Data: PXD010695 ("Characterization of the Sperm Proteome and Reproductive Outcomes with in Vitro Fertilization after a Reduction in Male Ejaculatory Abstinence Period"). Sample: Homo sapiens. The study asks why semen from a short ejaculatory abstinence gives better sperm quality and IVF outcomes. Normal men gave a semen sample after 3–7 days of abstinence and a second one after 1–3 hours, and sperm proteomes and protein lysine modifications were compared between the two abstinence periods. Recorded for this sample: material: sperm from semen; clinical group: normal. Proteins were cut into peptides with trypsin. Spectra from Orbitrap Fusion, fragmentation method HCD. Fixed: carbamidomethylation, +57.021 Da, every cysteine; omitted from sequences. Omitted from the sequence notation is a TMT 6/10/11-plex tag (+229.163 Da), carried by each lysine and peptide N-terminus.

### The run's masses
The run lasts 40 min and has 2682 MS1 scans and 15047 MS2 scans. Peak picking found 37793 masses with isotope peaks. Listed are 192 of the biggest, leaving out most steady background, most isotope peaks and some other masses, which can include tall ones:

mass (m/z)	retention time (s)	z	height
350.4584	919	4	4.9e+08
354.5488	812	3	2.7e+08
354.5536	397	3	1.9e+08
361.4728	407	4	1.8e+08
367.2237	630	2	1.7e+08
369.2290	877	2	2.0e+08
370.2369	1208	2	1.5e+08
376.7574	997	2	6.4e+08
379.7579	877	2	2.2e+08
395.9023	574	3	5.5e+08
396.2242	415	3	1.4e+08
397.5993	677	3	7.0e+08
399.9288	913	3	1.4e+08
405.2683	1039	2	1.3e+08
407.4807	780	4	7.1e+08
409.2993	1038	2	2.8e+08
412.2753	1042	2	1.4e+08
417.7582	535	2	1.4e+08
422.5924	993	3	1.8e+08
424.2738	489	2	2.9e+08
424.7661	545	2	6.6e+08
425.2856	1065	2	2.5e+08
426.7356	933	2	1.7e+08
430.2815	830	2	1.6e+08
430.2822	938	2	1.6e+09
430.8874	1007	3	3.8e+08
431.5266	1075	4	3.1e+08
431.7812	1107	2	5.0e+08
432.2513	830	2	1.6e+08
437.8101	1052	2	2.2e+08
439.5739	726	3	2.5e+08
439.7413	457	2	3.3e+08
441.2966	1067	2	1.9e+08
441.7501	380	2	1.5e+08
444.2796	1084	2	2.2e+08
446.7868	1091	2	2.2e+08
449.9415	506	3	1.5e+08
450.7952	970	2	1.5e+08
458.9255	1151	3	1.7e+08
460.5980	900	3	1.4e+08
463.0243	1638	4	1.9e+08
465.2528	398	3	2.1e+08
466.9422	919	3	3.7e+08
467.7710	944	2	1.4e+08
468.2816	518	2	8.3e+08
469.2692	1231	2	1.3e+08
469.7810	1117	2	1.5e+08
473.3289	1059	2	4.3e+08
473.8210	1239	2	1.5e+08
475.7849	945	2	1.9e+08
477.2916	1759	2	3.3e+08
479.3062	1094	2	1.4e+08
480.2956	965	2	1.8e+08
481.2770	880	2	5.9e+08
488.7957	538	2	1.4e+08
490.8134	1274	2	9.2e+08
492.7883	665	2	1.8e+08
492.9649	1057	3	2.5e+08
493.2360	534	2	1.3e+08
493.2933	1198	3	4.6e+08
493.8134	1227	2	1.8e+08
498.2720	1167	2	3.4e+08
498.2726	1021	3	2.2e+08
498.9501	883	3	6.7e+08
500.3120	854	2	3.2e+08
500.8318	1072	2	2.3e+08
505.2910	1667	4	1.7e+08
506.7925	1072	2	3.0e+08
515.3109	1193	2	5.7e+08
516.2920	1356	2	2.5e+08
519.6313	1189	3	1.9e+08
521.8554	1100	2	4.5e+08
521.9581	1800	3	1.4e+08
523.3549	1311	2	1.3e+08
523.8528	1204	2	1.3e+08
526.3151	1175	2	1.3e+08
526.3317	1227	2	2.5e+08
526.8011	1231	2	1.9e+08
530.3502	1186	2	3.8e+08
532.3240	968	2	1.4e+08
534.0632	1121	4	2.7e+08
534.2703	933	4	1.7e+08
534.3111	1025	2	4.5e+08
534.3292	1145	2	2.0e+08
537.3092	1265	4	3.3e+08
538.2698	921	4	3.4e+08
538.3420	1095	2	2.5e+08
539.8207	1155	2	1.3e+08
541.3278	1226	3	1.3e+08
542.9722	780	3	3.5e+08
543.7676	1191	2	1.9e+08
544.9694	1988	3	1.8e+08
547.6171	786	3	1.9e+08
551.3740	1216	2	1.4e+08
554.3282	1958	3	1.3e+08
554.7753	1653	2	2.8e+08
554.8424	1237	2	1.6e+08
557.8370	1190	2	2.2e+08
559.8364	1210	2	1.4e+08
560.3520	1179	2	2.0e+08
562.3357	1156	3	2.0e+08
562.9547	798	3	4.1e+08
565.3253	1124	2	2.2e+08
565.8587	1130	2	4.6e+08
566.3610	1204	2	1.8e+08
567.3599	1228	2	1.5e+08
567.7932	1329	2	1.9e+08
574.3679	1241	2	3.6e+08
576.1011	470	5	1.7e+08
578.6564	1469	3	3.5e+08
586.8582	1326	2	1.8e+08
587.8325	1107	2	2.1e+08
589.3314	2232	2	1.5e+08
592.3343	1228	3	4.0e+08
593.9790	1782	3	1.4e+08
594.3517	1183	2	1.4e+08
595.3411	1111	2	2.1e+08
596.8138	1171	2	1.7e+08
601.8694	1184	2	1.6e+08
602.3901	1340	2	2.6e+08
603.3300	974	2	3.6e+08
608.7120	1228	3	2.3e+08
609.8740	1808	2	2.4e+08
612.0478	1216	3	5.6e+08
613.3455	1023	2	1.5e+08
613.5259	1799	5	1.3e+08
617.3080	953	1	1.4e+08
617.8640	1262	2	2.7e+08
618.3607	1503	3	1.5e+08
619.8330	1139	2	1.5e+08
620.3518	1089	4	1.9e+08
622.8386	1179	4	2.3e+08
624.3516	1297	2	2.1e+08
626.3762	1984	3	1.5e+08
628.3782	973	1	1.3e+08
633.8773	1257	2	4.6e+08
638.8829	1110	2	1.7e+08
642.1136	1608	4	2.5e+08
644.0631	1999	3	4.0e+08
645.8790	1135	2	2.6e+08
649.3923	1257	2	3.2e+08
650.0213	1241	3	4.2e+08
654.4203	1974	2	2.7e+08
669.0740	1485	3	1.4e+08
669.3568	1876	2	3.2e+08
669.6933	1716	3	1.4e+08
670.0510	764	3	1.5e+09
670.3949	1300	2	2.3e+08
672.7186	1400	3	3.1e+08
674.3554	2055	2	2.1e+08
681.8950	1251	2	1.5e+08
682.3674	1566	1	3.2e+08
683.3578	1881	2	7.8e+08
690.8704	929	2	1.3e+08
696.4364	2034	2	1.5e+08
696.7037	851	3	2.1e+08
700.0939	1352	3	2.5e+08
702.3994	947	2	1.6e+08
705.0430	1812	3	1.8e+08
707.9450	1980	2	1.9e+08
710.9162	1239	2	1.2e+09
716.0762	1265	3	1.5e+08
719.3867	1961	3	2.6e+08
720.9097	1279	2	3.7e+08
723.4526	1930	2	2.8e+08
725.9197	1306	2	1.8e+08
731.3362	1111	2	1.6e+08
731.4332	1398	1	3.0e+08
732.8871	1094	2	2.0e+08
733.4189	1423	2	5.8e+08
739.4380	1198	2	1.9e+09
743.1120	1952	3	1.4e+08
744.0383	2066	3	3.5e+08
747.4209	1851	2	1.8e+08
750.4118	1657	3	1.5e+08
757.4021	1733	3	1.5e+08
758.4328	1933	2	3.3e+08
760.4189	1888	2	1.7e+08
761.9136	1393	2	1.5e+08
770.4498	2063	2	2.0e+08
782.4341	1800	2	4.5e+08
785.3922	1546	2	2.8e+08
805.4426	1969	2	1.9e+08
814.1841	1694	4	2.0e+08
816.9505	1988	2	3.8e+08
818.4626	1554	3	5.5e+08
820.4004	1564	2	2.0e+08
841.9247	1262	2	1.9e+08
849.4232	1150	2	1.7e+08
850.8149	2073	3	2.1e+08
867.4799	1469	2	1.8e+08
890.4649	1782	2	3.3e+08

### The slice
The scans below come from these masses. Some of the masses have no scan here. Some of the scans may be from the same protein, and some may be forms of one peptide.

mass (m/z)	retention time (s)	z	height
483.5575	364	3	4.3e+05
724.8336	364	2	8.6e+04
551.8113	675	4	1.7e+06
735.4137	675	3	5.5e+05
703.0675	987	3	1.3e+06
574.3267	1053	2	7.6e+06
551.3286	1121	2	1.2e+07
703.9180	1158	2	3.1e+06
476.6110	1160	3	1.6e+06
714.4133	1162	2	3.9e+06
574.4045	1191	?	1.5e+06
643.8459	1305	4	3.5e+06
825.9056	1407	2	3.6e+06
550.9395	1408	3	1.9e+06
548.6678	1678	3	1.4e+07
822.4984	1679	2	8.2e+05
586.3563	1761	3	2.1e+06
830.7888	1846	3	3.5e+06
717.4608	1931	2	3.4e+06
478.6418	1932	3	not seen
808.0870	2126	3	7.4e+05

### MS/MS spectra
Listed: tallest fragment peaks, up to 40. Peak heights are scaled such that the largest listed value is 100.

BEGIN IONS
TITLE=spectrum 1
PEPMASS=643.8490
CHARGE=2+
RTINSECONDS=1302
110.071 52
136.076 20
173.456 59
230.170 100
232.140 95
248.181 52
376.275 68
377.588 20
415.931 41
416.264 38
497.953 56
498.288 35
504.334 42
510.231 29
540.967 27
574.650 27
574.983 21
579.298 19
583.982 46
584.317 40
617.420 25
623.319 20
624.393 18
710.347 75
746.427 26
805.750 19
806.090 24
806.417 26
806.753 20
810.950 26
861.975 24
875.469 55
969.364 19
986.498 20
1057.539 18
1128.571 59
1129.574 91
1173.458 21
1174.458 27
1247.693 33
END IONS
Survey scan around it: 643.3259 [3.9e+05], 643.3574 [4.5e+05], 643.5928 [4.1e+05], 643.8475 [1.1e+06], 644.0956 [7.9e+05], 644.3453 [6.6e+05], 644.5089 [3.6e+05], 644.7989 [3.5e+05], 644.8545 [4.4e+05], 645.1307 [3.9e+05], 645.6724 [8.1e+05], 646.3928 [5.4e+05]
Candidate: ACAMTFK
Certainty: less likely, 15%
Could also be: AM(+15.99)MNAFK [less likely, 10%]; something unlisted [more likely than not, 75%]
Another sequence also explains some of the peaks.
From: Rabankyrin-5 (ANKFY1, Q9P2R3), if the peptide is right
Interpreted peaks (best match): 230.170 tag ion, 376.275 y1, 624.393 y3, 986.498 y6

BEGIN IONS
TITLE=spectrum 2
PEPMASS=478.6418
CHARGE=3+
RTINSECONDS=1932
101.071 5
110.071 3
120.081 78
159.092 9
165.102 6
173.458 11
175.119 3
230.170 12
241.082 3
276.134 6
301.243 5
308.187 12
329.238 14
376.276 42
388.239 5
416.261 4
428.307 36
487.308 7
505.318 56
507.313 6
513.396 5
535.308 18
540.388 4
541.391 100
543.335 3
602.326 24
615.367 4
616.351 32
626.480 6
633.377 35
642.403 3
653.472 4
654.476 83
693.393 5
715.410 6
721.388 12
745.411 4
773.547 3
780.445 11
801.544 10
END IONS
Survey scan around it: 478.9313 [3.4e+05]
Candidate: VVLLFQEK
Certainty: almost certain, 99%
From: Protein Njmu-R1 (C17orf75, Q9HAS0)
Interpreted peaks: 101.071 imm Q, 120.081 imm F, 230.170 tag ion, 276.134 int FQ, 301.243 a1, 308.187 y3-H2O^2, 329.238 b1, 376.276 y1, 428.307 b2, 487.308 y2-H2O, 505.318 y2, 513.396 a3, 541.391 b3, 615.367 y3-H2O, 616.351 y3-NH3, 626.480 a4, 633.377 y3, 654.476 b4, 773.547 a5, 780.445 y4, 801.544 b5

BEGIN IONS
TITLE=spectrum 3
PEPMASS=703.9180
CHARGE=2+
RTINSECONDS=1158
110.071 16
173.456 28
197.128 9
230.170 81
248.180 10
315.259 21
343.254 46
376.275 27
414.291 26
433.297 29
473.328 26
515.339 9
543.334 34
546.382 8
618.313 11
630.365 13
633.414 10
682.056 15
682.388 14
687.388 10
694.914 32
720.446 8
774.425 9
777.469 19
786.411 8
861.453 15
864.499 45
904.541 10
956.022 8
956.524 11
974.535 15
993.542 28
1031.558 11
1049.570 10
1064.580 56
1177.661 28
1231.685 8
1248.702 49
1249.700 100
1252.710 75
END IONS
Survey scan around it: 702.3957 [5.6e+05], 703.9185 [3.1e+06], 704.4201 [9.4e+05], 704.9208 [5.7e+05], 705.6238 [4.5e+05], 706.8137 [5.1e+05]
Candidate: LAESGSSLGK
Certainty: almost certain, 99%
From: FAD synthase (FLAD1, Q8NFF5)
Interpreted peaks: 230.170 tag ion, 315.259 a1, 343.254 b1, 376.275 y1, 414.291 b2, 433.297 y2, 515.339 a3, 543.334 b3, 546.382 y3, 630.365 b4, 633.414 y4, 687.388 b5, 694.914 parent-H2O^2, 720.446 y5, 774.425 b6, 777.469 y6, 861.453 b7, 864.499 y7, 956.524 b8-H2O, 974.535 b8, 993.542 y8, 1031.558 b9, 1064.580 y9

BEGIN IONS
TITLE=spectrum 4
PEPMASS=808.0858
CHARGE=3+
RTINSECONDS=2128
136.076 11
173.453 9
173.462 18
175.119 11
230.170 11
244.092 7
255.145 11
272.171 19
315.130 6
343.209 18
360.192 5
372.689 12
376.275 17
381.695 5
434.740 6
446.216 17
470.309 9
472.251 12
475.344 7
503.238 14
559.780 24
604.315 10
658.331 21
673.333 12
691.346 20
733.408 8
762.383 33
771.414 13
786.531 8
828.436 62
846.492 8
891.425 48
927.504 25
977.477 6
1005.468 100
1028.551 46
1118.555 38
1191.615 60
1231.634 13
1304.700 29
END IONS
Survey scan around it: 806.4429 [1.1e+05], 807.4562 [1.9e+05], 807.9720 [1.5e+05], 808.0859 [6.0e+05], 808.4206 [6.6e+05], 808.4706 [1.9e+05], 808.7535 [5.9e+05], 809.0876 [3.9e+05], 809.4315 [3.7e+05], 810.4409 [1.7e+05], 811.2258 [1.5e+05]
Candidate: ADTSSAENILYTVGLWEAPR
Certainty: almost certain, 99%
From: Protein Shroom2 (SHROOM2, Q13796)
Interpreted peaks: 136.076 imm Y, 175.119 y1, 230.170 tag ion, 244.092 int EN, 255.145 y2-NH3, 272.171 y2, 315.130 int AEN, 343.209 y3, 472.251 y4, 604.315 b4, 658.331 y5, 673.333 b5-H2O, 691.346 b5, 762.383 b6, 771.414 y6, 828.436 y7, 891.425 b7, 927.504 y8, 977.477 a8, 1005.468 b8, 1028.551 y9, 1118.555 b9, 1191.615 y10, 1231.634 b10, 1304.700 y11

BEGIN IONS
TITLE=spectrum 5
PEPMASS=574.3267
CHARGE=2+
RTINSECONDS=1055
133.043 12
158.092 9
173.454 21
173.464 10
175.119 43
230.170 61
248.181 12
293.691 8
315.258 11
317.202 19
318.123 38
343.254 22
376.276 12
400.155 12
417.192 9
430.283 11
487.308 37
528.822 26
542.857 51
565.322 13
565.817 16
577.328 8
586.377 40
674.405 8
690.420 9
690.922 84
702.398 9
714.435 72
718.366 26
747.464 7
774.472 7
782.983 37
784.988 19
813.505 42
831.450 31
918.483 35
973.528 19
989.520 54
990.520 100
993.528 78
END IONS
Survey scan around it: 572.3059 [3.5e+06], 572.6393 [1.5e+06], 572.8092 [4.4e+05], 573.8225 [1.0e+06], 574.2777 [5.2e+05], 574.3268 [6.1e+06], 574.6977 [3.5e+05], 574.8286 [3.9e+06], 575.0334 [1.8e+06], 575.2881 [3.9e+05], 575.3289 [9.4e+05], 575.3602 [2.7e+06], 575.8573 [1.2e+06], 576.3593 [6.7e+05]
Candidate: SLGVQVCR
Certainty: almost certain, 99%
From: FAD synthase (FLAD1, Q8NFF5)
Interpreted peaks: 133.043 imm C(cam), 158.092 y1-NH3, 175.119 y1, 230.170 tag ion, 317.202 b1, 318.123 y2-NH3, 417.192 y3-NH3, 430.283 b2, 487.308 b3, 565.322 parent-H2O^2, 565.817 parent-NH3^2, 586.377 b4, 714.435 b5, 718.366 y6, 813.505 b6, 831.450 y7, 973.528 b7

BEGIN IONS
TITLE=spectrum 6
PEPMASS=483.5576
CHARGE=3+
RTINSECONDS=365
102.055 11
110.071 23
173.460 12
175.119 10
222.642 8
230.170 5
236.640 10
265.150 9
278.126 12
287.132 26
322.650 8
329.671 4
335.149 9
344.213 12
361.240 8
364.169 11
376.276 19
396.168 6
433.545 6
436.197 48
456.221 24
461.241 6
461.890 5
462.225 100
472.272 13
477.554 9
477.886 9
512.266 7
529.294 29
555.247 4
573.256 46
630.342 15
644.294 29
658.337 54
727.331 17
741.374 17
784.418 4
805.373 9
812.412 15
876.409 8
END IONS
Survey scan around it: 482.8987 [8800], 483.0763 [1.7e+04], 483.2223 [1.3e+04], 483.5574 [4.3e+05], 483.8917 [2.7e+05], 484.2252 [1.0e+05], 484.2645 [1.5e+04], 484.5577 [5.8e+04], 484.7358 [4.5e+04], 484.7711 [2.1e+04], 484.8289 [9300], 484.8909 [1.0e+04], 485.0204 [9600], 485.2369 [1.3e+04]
Candidate: NQGEM(+15.99)AHTCR
Certainty: almost certain, 99%
From: Oxysterol-binding protein 2 (OSBP2, Q969R2)
Interpreted peaks: 102.055 imm E, 110.071 imm H, 175.119 y1, 230.170 tag ion, 278.126 y4-H2O^2, 287.132 y4^2, 322.650 y5^2, 335.149 y2, 344.213 b1, 364.169 y6-CH4SO^2, 396.168 y6^2, 436.197 y3, 462.225 parent-CH4SO^3, 472.272 b2, 477.554 parent-H2O^3, 477.886 parent-NH3^3, 512.266 b3-NH3, 529.294 b3, 555.247 y4-H2O, 573.256 y4, 630.342 a4, 644.294 y5, 658.337 b4, 727.331 y6-CH4SO, 741.374 b5-CH4SO, 805.373 b5, 812.412 b6-CH4SO, 876.409 b6

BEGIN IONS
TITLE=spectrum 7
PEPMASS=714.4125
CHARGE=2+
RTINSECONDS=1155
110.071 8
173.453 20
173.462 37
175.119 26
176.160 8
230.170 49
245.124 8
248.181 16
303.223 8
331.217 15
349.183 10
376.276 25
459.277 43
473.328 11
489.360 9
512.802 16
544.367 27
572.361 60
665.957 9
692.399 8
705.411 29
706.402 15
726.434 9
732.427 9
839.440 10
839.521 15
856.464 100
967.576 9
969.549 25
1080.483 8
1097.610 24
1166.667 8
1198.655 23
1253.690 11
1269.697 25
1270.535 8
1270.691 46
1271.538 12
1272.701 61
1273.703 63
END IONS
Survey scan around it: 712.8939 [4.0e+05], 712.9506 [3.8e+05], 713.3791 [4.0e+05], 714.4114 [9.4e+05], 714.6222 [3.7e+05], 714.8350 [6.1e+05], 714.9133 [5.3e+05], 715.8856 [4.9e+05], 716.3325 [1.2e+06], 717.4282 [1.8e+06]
Candidate: TQLPGIQGAASR
Certainty: almost certain, 99%
From: Uncharacterized protein C19orf18 (C19orf18, Q8NEA5)
Interpreted peaks: 175.119 y1, 230.170 tag ion, 245.124 y2-NH3, 303.223 a1, 331.217 b1, 459.277 b2, 544.367 a3, 572.361 b3, 705.411 parent-H2O^2, 726.434 b5, 839.440 y9-NH3, 839.521 b6, 856.464 y9, 967.576 b7, 969.549 y10, 1097.610 y11, 1166.667 b10

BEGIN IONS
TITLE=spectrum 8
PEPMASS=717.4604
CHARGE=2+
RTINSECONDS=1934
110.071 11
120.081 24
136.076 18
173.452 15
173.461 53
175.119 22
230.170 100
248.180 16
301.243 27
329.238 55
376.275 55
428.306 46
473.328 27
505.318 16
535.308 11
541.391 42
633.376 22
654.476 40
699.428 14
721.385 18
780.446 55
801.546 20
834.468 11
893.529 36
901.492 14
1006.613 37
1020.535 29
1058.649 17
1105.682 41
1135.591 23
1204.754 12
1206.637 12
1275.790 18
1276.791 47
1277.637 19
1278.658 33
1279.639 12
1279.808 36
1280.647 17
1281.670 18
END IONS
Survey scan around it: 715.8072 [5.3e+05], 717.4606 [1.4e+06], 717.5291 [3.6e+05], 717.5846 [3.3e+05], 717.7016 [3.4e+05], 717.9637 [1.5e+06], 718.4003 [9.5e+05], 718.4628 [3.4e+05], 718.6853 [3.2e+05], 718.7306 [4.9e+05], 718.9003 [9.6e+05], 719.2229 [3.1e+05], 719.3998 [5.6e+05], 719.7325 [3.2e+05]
Same neutral mass as scan 2, at another charge and at about the same time. Recurring here: scan 2's b2, b3, b4, b5, y1, y2, y3 and y4.
Candidate: VVLLFQEK
Certainty: almost certain, 99%
From: Protein Njmu-R1 (C17orf75, Q9HAS0)
Interpreted peaks: 120.081 imm F, 230.170 tag ion, 301.243 a1, 329.238 b1, 376.275 y1, 428.306 b2, 505.318 y2, 541.391 b3, 633.376 y3, 654.476 b4, 780.446 y4, 801.546 b5, 893.529 y5, 1006.613 y6, 1058.649 b7, 1105.682 y7

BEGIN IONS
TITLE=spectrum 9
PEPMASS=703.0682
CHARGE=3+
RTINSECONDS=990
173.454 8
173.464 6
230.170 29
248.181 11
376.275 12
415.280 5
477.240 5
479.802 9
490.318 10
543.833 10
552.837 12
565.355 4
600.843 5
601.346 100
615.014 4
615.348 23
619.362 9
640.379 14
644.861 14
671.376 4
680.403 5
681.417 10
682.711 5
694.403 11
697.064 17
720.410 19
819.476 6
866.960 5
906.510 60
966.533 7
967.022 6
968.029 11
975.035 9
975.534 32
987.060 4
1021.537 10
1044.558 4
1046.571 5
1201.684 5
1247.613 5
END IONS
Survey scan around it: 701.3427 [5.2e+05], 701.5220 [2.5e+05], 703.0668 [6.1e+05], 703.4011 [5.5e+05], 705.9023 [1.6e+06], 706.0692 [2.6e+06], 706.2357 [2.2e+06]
Candidate: LKEEQN(+0.98)SVTENK
Certainty: almost certain, 99%
From: Uncharacterized protein C19orf18 (C19orf18, Q8NEA5)
Interpreted peaks: 230.170 tag ion, 376.275 y1, 415.280 b3^2, 479.802 b4^2, 490.318 y2, 543.833 b5^2, 601.346 b6^2, 619.362 y3, 644.861 b7^2, 697.064 parent-H2O^3, 720.410 y4, 819.476 y5, 906.510 y6, 1021.537 y7, 1201.684 b6

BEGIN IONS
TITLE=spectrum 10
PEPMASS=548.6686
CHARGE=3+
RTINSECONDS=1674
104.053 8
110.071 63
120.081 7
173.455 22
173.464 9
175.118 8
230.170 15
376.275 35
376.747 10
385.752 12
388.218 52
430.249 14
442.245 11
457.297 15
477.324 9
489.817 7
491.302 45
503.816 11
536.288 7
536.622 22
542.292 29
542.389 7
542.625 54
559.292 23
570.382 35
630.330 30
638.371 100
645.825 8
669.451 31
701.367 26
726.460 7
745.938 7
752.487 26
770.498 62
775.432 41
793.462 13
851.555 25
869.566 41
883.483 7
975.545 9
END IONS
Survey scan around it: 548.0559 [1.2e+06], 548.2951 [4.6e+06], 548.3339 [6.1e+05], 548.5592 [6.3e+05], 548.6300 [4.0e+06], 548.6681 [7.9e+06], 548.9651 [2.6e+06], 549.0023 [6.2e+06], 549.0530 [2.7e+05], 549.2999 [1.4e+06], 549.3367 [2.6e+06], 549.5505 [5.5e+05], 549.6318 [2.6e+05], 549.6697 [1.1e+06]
Candidate: LNLVTVHFDK
Certainty: almost certain, 99%
From: Coiled-coil domain-containing protein 63 (CCDC63, Q8NA47)
Interpreted peaks: 110.071 imm H, 120.081 imm F, 230.170 tag ion, 376.275 y1, 388.218 y4^2, 457.297 b2, 491.302 y2, 503.816 b7^2, 542.389 a3, 570.382 b3, 638.371 y3, 669.451 b4, 752.487 b5-H2O, 770.498 b5, 775.432 y4, 851.555 b6-H2O, 869.566 b6, 975.545 y6

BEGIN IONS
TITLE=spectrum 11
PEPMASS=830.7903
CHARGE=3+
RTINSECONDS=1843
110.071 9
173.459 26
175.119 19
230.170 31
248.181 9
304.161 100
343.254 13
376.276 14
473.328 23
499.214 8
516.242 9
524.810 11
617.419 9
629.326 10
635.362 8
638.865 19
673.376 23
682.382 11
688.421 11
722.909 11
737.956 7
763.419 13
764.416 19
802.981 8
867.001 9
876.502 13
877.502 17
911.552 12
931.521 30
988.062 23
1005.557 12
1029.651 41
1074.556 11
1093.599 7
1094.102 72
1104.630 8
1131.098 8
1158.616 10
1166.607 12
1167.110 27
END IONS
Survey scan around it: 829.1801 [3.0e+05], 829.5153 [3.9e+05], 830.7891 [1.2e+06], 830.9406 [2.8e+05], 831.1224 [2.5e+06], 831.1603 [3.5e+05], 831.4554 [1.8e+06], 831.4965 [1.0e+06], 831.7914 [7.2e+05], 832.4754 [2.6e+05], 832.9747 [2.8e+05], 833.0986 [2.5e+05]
Candidate: LYEQLLQKEEELPDER
Certainty: almost certain, 99%
From: Phospholipase DDHD1 (DDHD1, Q8NEL9)
Interpreted peaks: 175.119 y1, 230.170 tag ion, 304.161 y2, 343.254 b1, 499.214 y4-NH3, 516.242 y4, 629.326 y5, 635.362 b3, 737.956 b8^2, 763.419 b4, 867.001 b10^2, 876.502 b5, 931.521 b11^2, 988.062 b12^2, 1074.556 y15^2, 1094.102 b14^2, 1158.616 b15^2

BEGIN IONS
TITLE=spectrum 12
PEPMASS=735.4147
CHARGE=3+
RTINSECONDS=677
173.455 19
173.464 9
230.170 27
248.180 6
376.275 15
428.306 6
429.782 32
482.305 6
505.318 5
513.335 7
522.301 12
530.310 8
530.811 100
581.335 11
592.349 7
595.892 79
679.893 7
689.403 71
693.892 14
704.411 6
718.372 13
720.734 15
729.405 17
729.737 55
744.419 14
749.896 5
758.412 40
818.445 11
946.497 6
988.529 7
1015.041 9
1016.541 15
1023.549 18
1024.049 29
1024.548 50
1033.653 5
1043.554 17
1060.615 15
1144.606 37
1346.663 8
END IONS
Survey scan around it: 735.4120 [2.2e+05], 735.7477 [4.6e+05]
Candidate: RKDSDTPQEPSEK
Certainty: highly likely, 90%
From: Coiled-coil domain-containing protein 63 (CCDC63, Q8NA47)
Interpreted peaks: 230.170 tag ion, 376.275 y1, 429.782 b3^2, 505.318 y2, 522.301 b5-NH3^2, 530.811 b5^2, 581.335 b6^2, 592.349 y3, 689.403 y4, 693.892 b8^2, 729.405 parent-H2O^3, 729.737 parent-NH3^3, 749.896 b9-NH3^2, 758.412 b9^2, 818.445 y5, 946.497 y6, 1043.554 y7, 1060.615 b5, 1144.606 y8, 1346.663 y10

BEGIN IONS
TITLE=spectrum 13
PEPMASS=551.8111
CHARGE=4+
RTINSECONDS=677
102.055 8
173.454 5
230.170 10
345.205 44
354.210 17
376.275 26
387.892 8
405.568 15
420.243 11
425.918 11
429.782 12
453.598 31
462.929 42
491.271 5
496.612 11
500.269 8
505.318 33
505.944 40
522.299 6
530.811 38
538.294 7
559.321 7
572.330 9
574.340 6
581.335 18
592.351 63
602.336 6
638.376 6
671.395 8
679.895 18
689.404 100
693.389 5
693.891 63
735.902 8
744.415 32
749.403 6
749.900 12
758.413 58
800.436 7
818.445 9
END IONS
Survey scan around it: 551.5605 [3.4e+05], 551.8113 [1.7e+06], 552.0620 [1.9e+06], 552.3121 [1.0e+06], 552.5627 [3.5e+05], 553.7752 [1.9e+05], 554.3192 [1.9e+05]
Same neutral mass as scan 12, in a different charge state and at about the same time. Recurring here: scan 12's b6^2, b8^2, b9^2, y1, y2, y3, y4 and y5.
Candidate: RKDSDTPQEPSEK
Certainty: almost certain, 99%
From: Coiled-coil domain-containing protein 63 (CCDC63, Q8NA47)
Interpreted peaks: 102.055 imm E, 230.170 tag ion, 345.205 y4^2, 354.210 b5^3, 376.275 y1, 387.892 b6^3, 420.243 b7^3, 429.782 b3^2, 462.929 b8^3, 505.318 y2, 505.944 b9^3, 522.299 b5-NH3^2, 530.811 b5^2, 538.294 b10^3, 572.330 b6-H2O^2, 574.340 y3-H2O, 581.335 b6^2, 592.351 y3, 671.395 y4-H2O, 689.404 y4, 693.891 b8^2, 749.403 b9-H2O^2, 749.900 b9-NH3^2, 758.413 b9^2, 800.436 y5-H2O, 818.445 y5

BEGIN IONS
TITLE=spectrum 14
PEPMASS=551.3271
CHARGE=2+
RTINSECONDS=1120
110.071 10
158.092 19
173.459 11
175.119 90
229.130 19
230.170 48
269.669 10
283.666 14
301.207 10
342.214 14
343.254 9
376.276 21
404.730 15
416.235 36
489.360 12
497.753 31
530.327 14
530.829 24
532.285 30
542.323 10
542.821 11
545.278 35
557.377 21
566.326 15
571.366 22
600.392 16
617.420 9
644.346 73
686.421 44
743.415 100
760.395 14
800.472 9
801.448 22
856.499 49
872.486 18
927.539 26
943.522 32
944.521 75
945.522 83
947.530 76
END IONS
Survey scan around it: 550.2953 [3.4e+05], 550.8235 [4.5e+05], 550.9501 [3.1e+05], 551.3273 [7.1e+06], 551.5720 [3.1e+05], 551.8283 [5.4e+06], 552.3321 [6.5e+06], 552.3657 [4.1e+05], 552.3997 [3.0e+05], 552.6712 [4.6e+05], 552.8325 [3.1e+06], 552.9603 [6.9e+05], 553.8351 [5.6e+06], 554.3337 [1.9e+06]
Candidate: ADEVVLAR
Certainty: almost certain, 99%
From: Transmembrane protein 53 (TMEM53, Q6P2H8)
Interpreted peaks: 158.092 y1-NH3, 175.119 y1, 229.130 y2-NH3, 230.170 tag ion, 301.207 b1, 342.214 y3-NH3, 416.235 b2, 542.323 parent-H2O^2, 542.821 parent-H2O^2 M+1, 545.278 b3, 557.377 y5, 644.346 b4, 686.421 y6, 743.415 b5, 801.448 y7, 856.499 b6, 927.539 b7

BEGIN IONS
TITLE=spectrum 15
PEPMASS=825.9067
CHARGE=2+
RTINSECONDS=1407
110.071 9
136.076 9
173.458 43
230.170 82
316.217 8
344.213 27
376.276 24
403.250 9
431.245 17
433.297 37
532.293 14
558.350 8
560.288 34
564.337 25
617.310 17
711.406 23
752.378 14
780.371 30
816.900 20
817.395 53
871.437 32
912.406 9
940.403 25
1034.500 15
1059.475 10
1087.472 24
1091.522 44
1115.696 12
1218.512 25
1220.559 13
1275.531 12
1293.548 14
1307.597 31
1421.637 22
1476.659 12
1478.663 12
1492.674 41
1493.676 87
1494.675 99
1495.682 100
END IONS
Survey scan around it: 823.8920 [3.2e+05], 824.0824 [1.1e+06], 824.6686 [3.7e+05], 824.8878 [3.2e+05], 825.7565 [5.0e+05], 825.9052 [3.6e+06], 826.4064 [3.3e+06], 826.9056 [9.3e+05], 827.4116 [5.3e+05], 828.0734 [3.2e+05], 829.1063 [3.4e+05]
Candidate: NSEGYCFMGK
Certainty: almost certain, 99%
From: Disintegrin and metalloproteinase domain-containing protein 7 (ADAM7, Q9H2U9)
Interpreted peaks: 136.076 imm Y, 230.170 tag ion, 316.217 a1, 344.213 b1, 376.276 y1, 403.250 a2, 431.245 b2, 433.297 y2, 532.293 a3, 560.288 b3, 564.337 y3, 617.310 b4, 711.406 y4, 752.378 a5, 780.371 b5, 816.900 parent-H2O^2, 817.395 parent-NH3^2, 871.437 y5, 912.406 a6, 940.403 b6, 1034.500 y6, 1059.475 a7, 1087.472 b7, 1091.522 y7, 1218.512 b8, 1220.559 y8, 1275.531 b9, 1307.597 y9

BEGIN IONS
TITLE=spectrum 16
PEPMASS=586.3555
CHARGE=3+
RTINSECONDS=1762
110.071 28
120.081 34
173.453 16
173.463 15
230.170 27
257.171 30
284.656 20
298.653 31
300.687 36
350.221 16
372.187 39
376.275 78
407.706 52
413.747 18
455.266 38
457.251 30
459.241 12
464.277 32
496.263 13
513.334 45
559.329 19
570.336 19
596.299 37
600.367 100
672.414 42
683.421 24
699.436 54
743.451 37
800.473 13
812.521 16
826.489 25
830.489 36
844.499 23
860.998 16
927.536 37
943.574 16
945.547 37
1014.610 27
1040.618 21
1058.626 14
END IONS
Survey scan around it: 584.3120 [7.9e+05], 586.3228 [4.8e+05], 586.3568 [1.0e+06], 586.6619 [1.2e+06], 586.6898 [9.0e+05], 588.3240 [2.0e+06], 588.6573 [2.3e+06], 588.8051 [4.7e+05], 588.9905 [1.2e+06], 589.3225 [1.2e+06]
Candidate: LESIATTLVSHK
Certainty: almost certain, 99%
From: Rabankyrin-5 (ANKFY1, Q9P2R3)
Interpreted peaks: 110.071 imm H, 230.170 tag ion, 257.171 y2^2, 300.687 y3^2, 350.221 y4^2, 376.275 y1, 513.334 y2, 559.329 b3, 600.367 y3, 672.414 b4, 699.436 y4, 743.451 b5, 812.521 y5, 826.489 b6-H2O, 844.499 b6, 927.536 b7-H2O, 945.547 b7, 1014.610 y7, 1040.618 b8-H2O, 1058.626 b8
Likely interfering peptide: DNHFAIFIIPQGR, charge 3, m/z 586.33; its peaks: 457.251 y4, 459.241 b2, 570.336 y5, 596.299 b3, 683.421 y6, 830.489 y7, 943.574 y8

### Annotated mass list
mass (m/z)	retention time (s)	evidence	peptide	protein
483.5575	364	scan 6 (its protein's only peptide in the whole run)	NQGEM(+15.99)AHTCR	OSBP2 (rests on one peptide)
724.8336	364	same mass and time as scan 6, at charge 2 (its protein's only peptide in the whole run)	NQGEM(+15.99)AHTCR	OSBP2 (rests on one peptide)
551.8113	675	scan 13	RKDSDTPQEPSEK	CCDC63
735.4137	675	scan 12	RKDSDTPQEPSEK	CCDC63
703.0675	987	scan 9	LKEEQN(+0.98)SVTENK	C19orf18
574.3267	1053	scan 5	SLGVQVCR	FLAD1
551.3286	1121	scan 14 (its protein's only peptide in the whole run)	ADEVVLAR	TMEM53 (rests on one peptide)
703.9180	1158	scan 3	LAESGSSLGK	FLAD1
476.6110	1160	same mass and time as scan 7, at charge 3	TQLPGIQGAASR	C19orf18
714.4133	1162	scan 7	TQLPGIQGAASR	C19orf18
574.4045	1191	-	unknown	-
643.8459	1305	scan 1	ACAMTFK (only a guess)	ANKFY1, if the peptide is right
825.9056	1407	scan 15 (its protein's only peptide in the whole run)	NSEGYCFMGK	ADAM7 (rests on one peptide)
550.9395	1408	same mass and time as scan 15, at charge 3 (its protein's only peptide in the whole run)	NSEGYCFMGK	ADAM7 (rests on one peptide)
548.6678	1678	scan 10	LNLVTVHFDK	CCDC63
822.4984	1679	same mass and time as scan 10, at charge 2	LNLVTVHFDK	CCDC63
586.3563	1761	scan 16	LESIATTLVSHK	ANKFY1
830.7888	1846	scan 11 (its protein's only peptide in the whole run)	LYEQLLQKEEELPDER	DDHD1 (rests on one peptide)
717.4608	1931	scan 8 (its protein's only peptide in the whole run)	VVLLFQEK	C17orf75 (rests on one peptide)
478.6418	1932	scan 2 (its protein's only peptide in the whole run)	VVLLFQEK	C17orf75 (rests on one peptide)
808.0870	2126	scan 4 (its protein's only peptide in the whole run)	ADTSSAENILYTVGLWEAPR	SHROOM2 (rests on one peptide)

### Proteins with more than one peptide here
- Scans 3 and 5: 2 peptides of FAD synthase (FLAD1, Q8NFF5). These scans cover residues 141-148 and 369-378 of its 587 residues.
- Scans 7 and 9: 2 peptides of Uncharacterized protein C19orf18 (C19orf18, Q8NEA5). These scans cover residues 62-73 and 191-202 of its 215 residues.
- Scans 10, 12 and 13: 2 peptides of Coiled-coil domain-containing protein 63 (CCDC63, Q8NA47). These scans cover residues 9-21 and 161-170 of its 563 residues.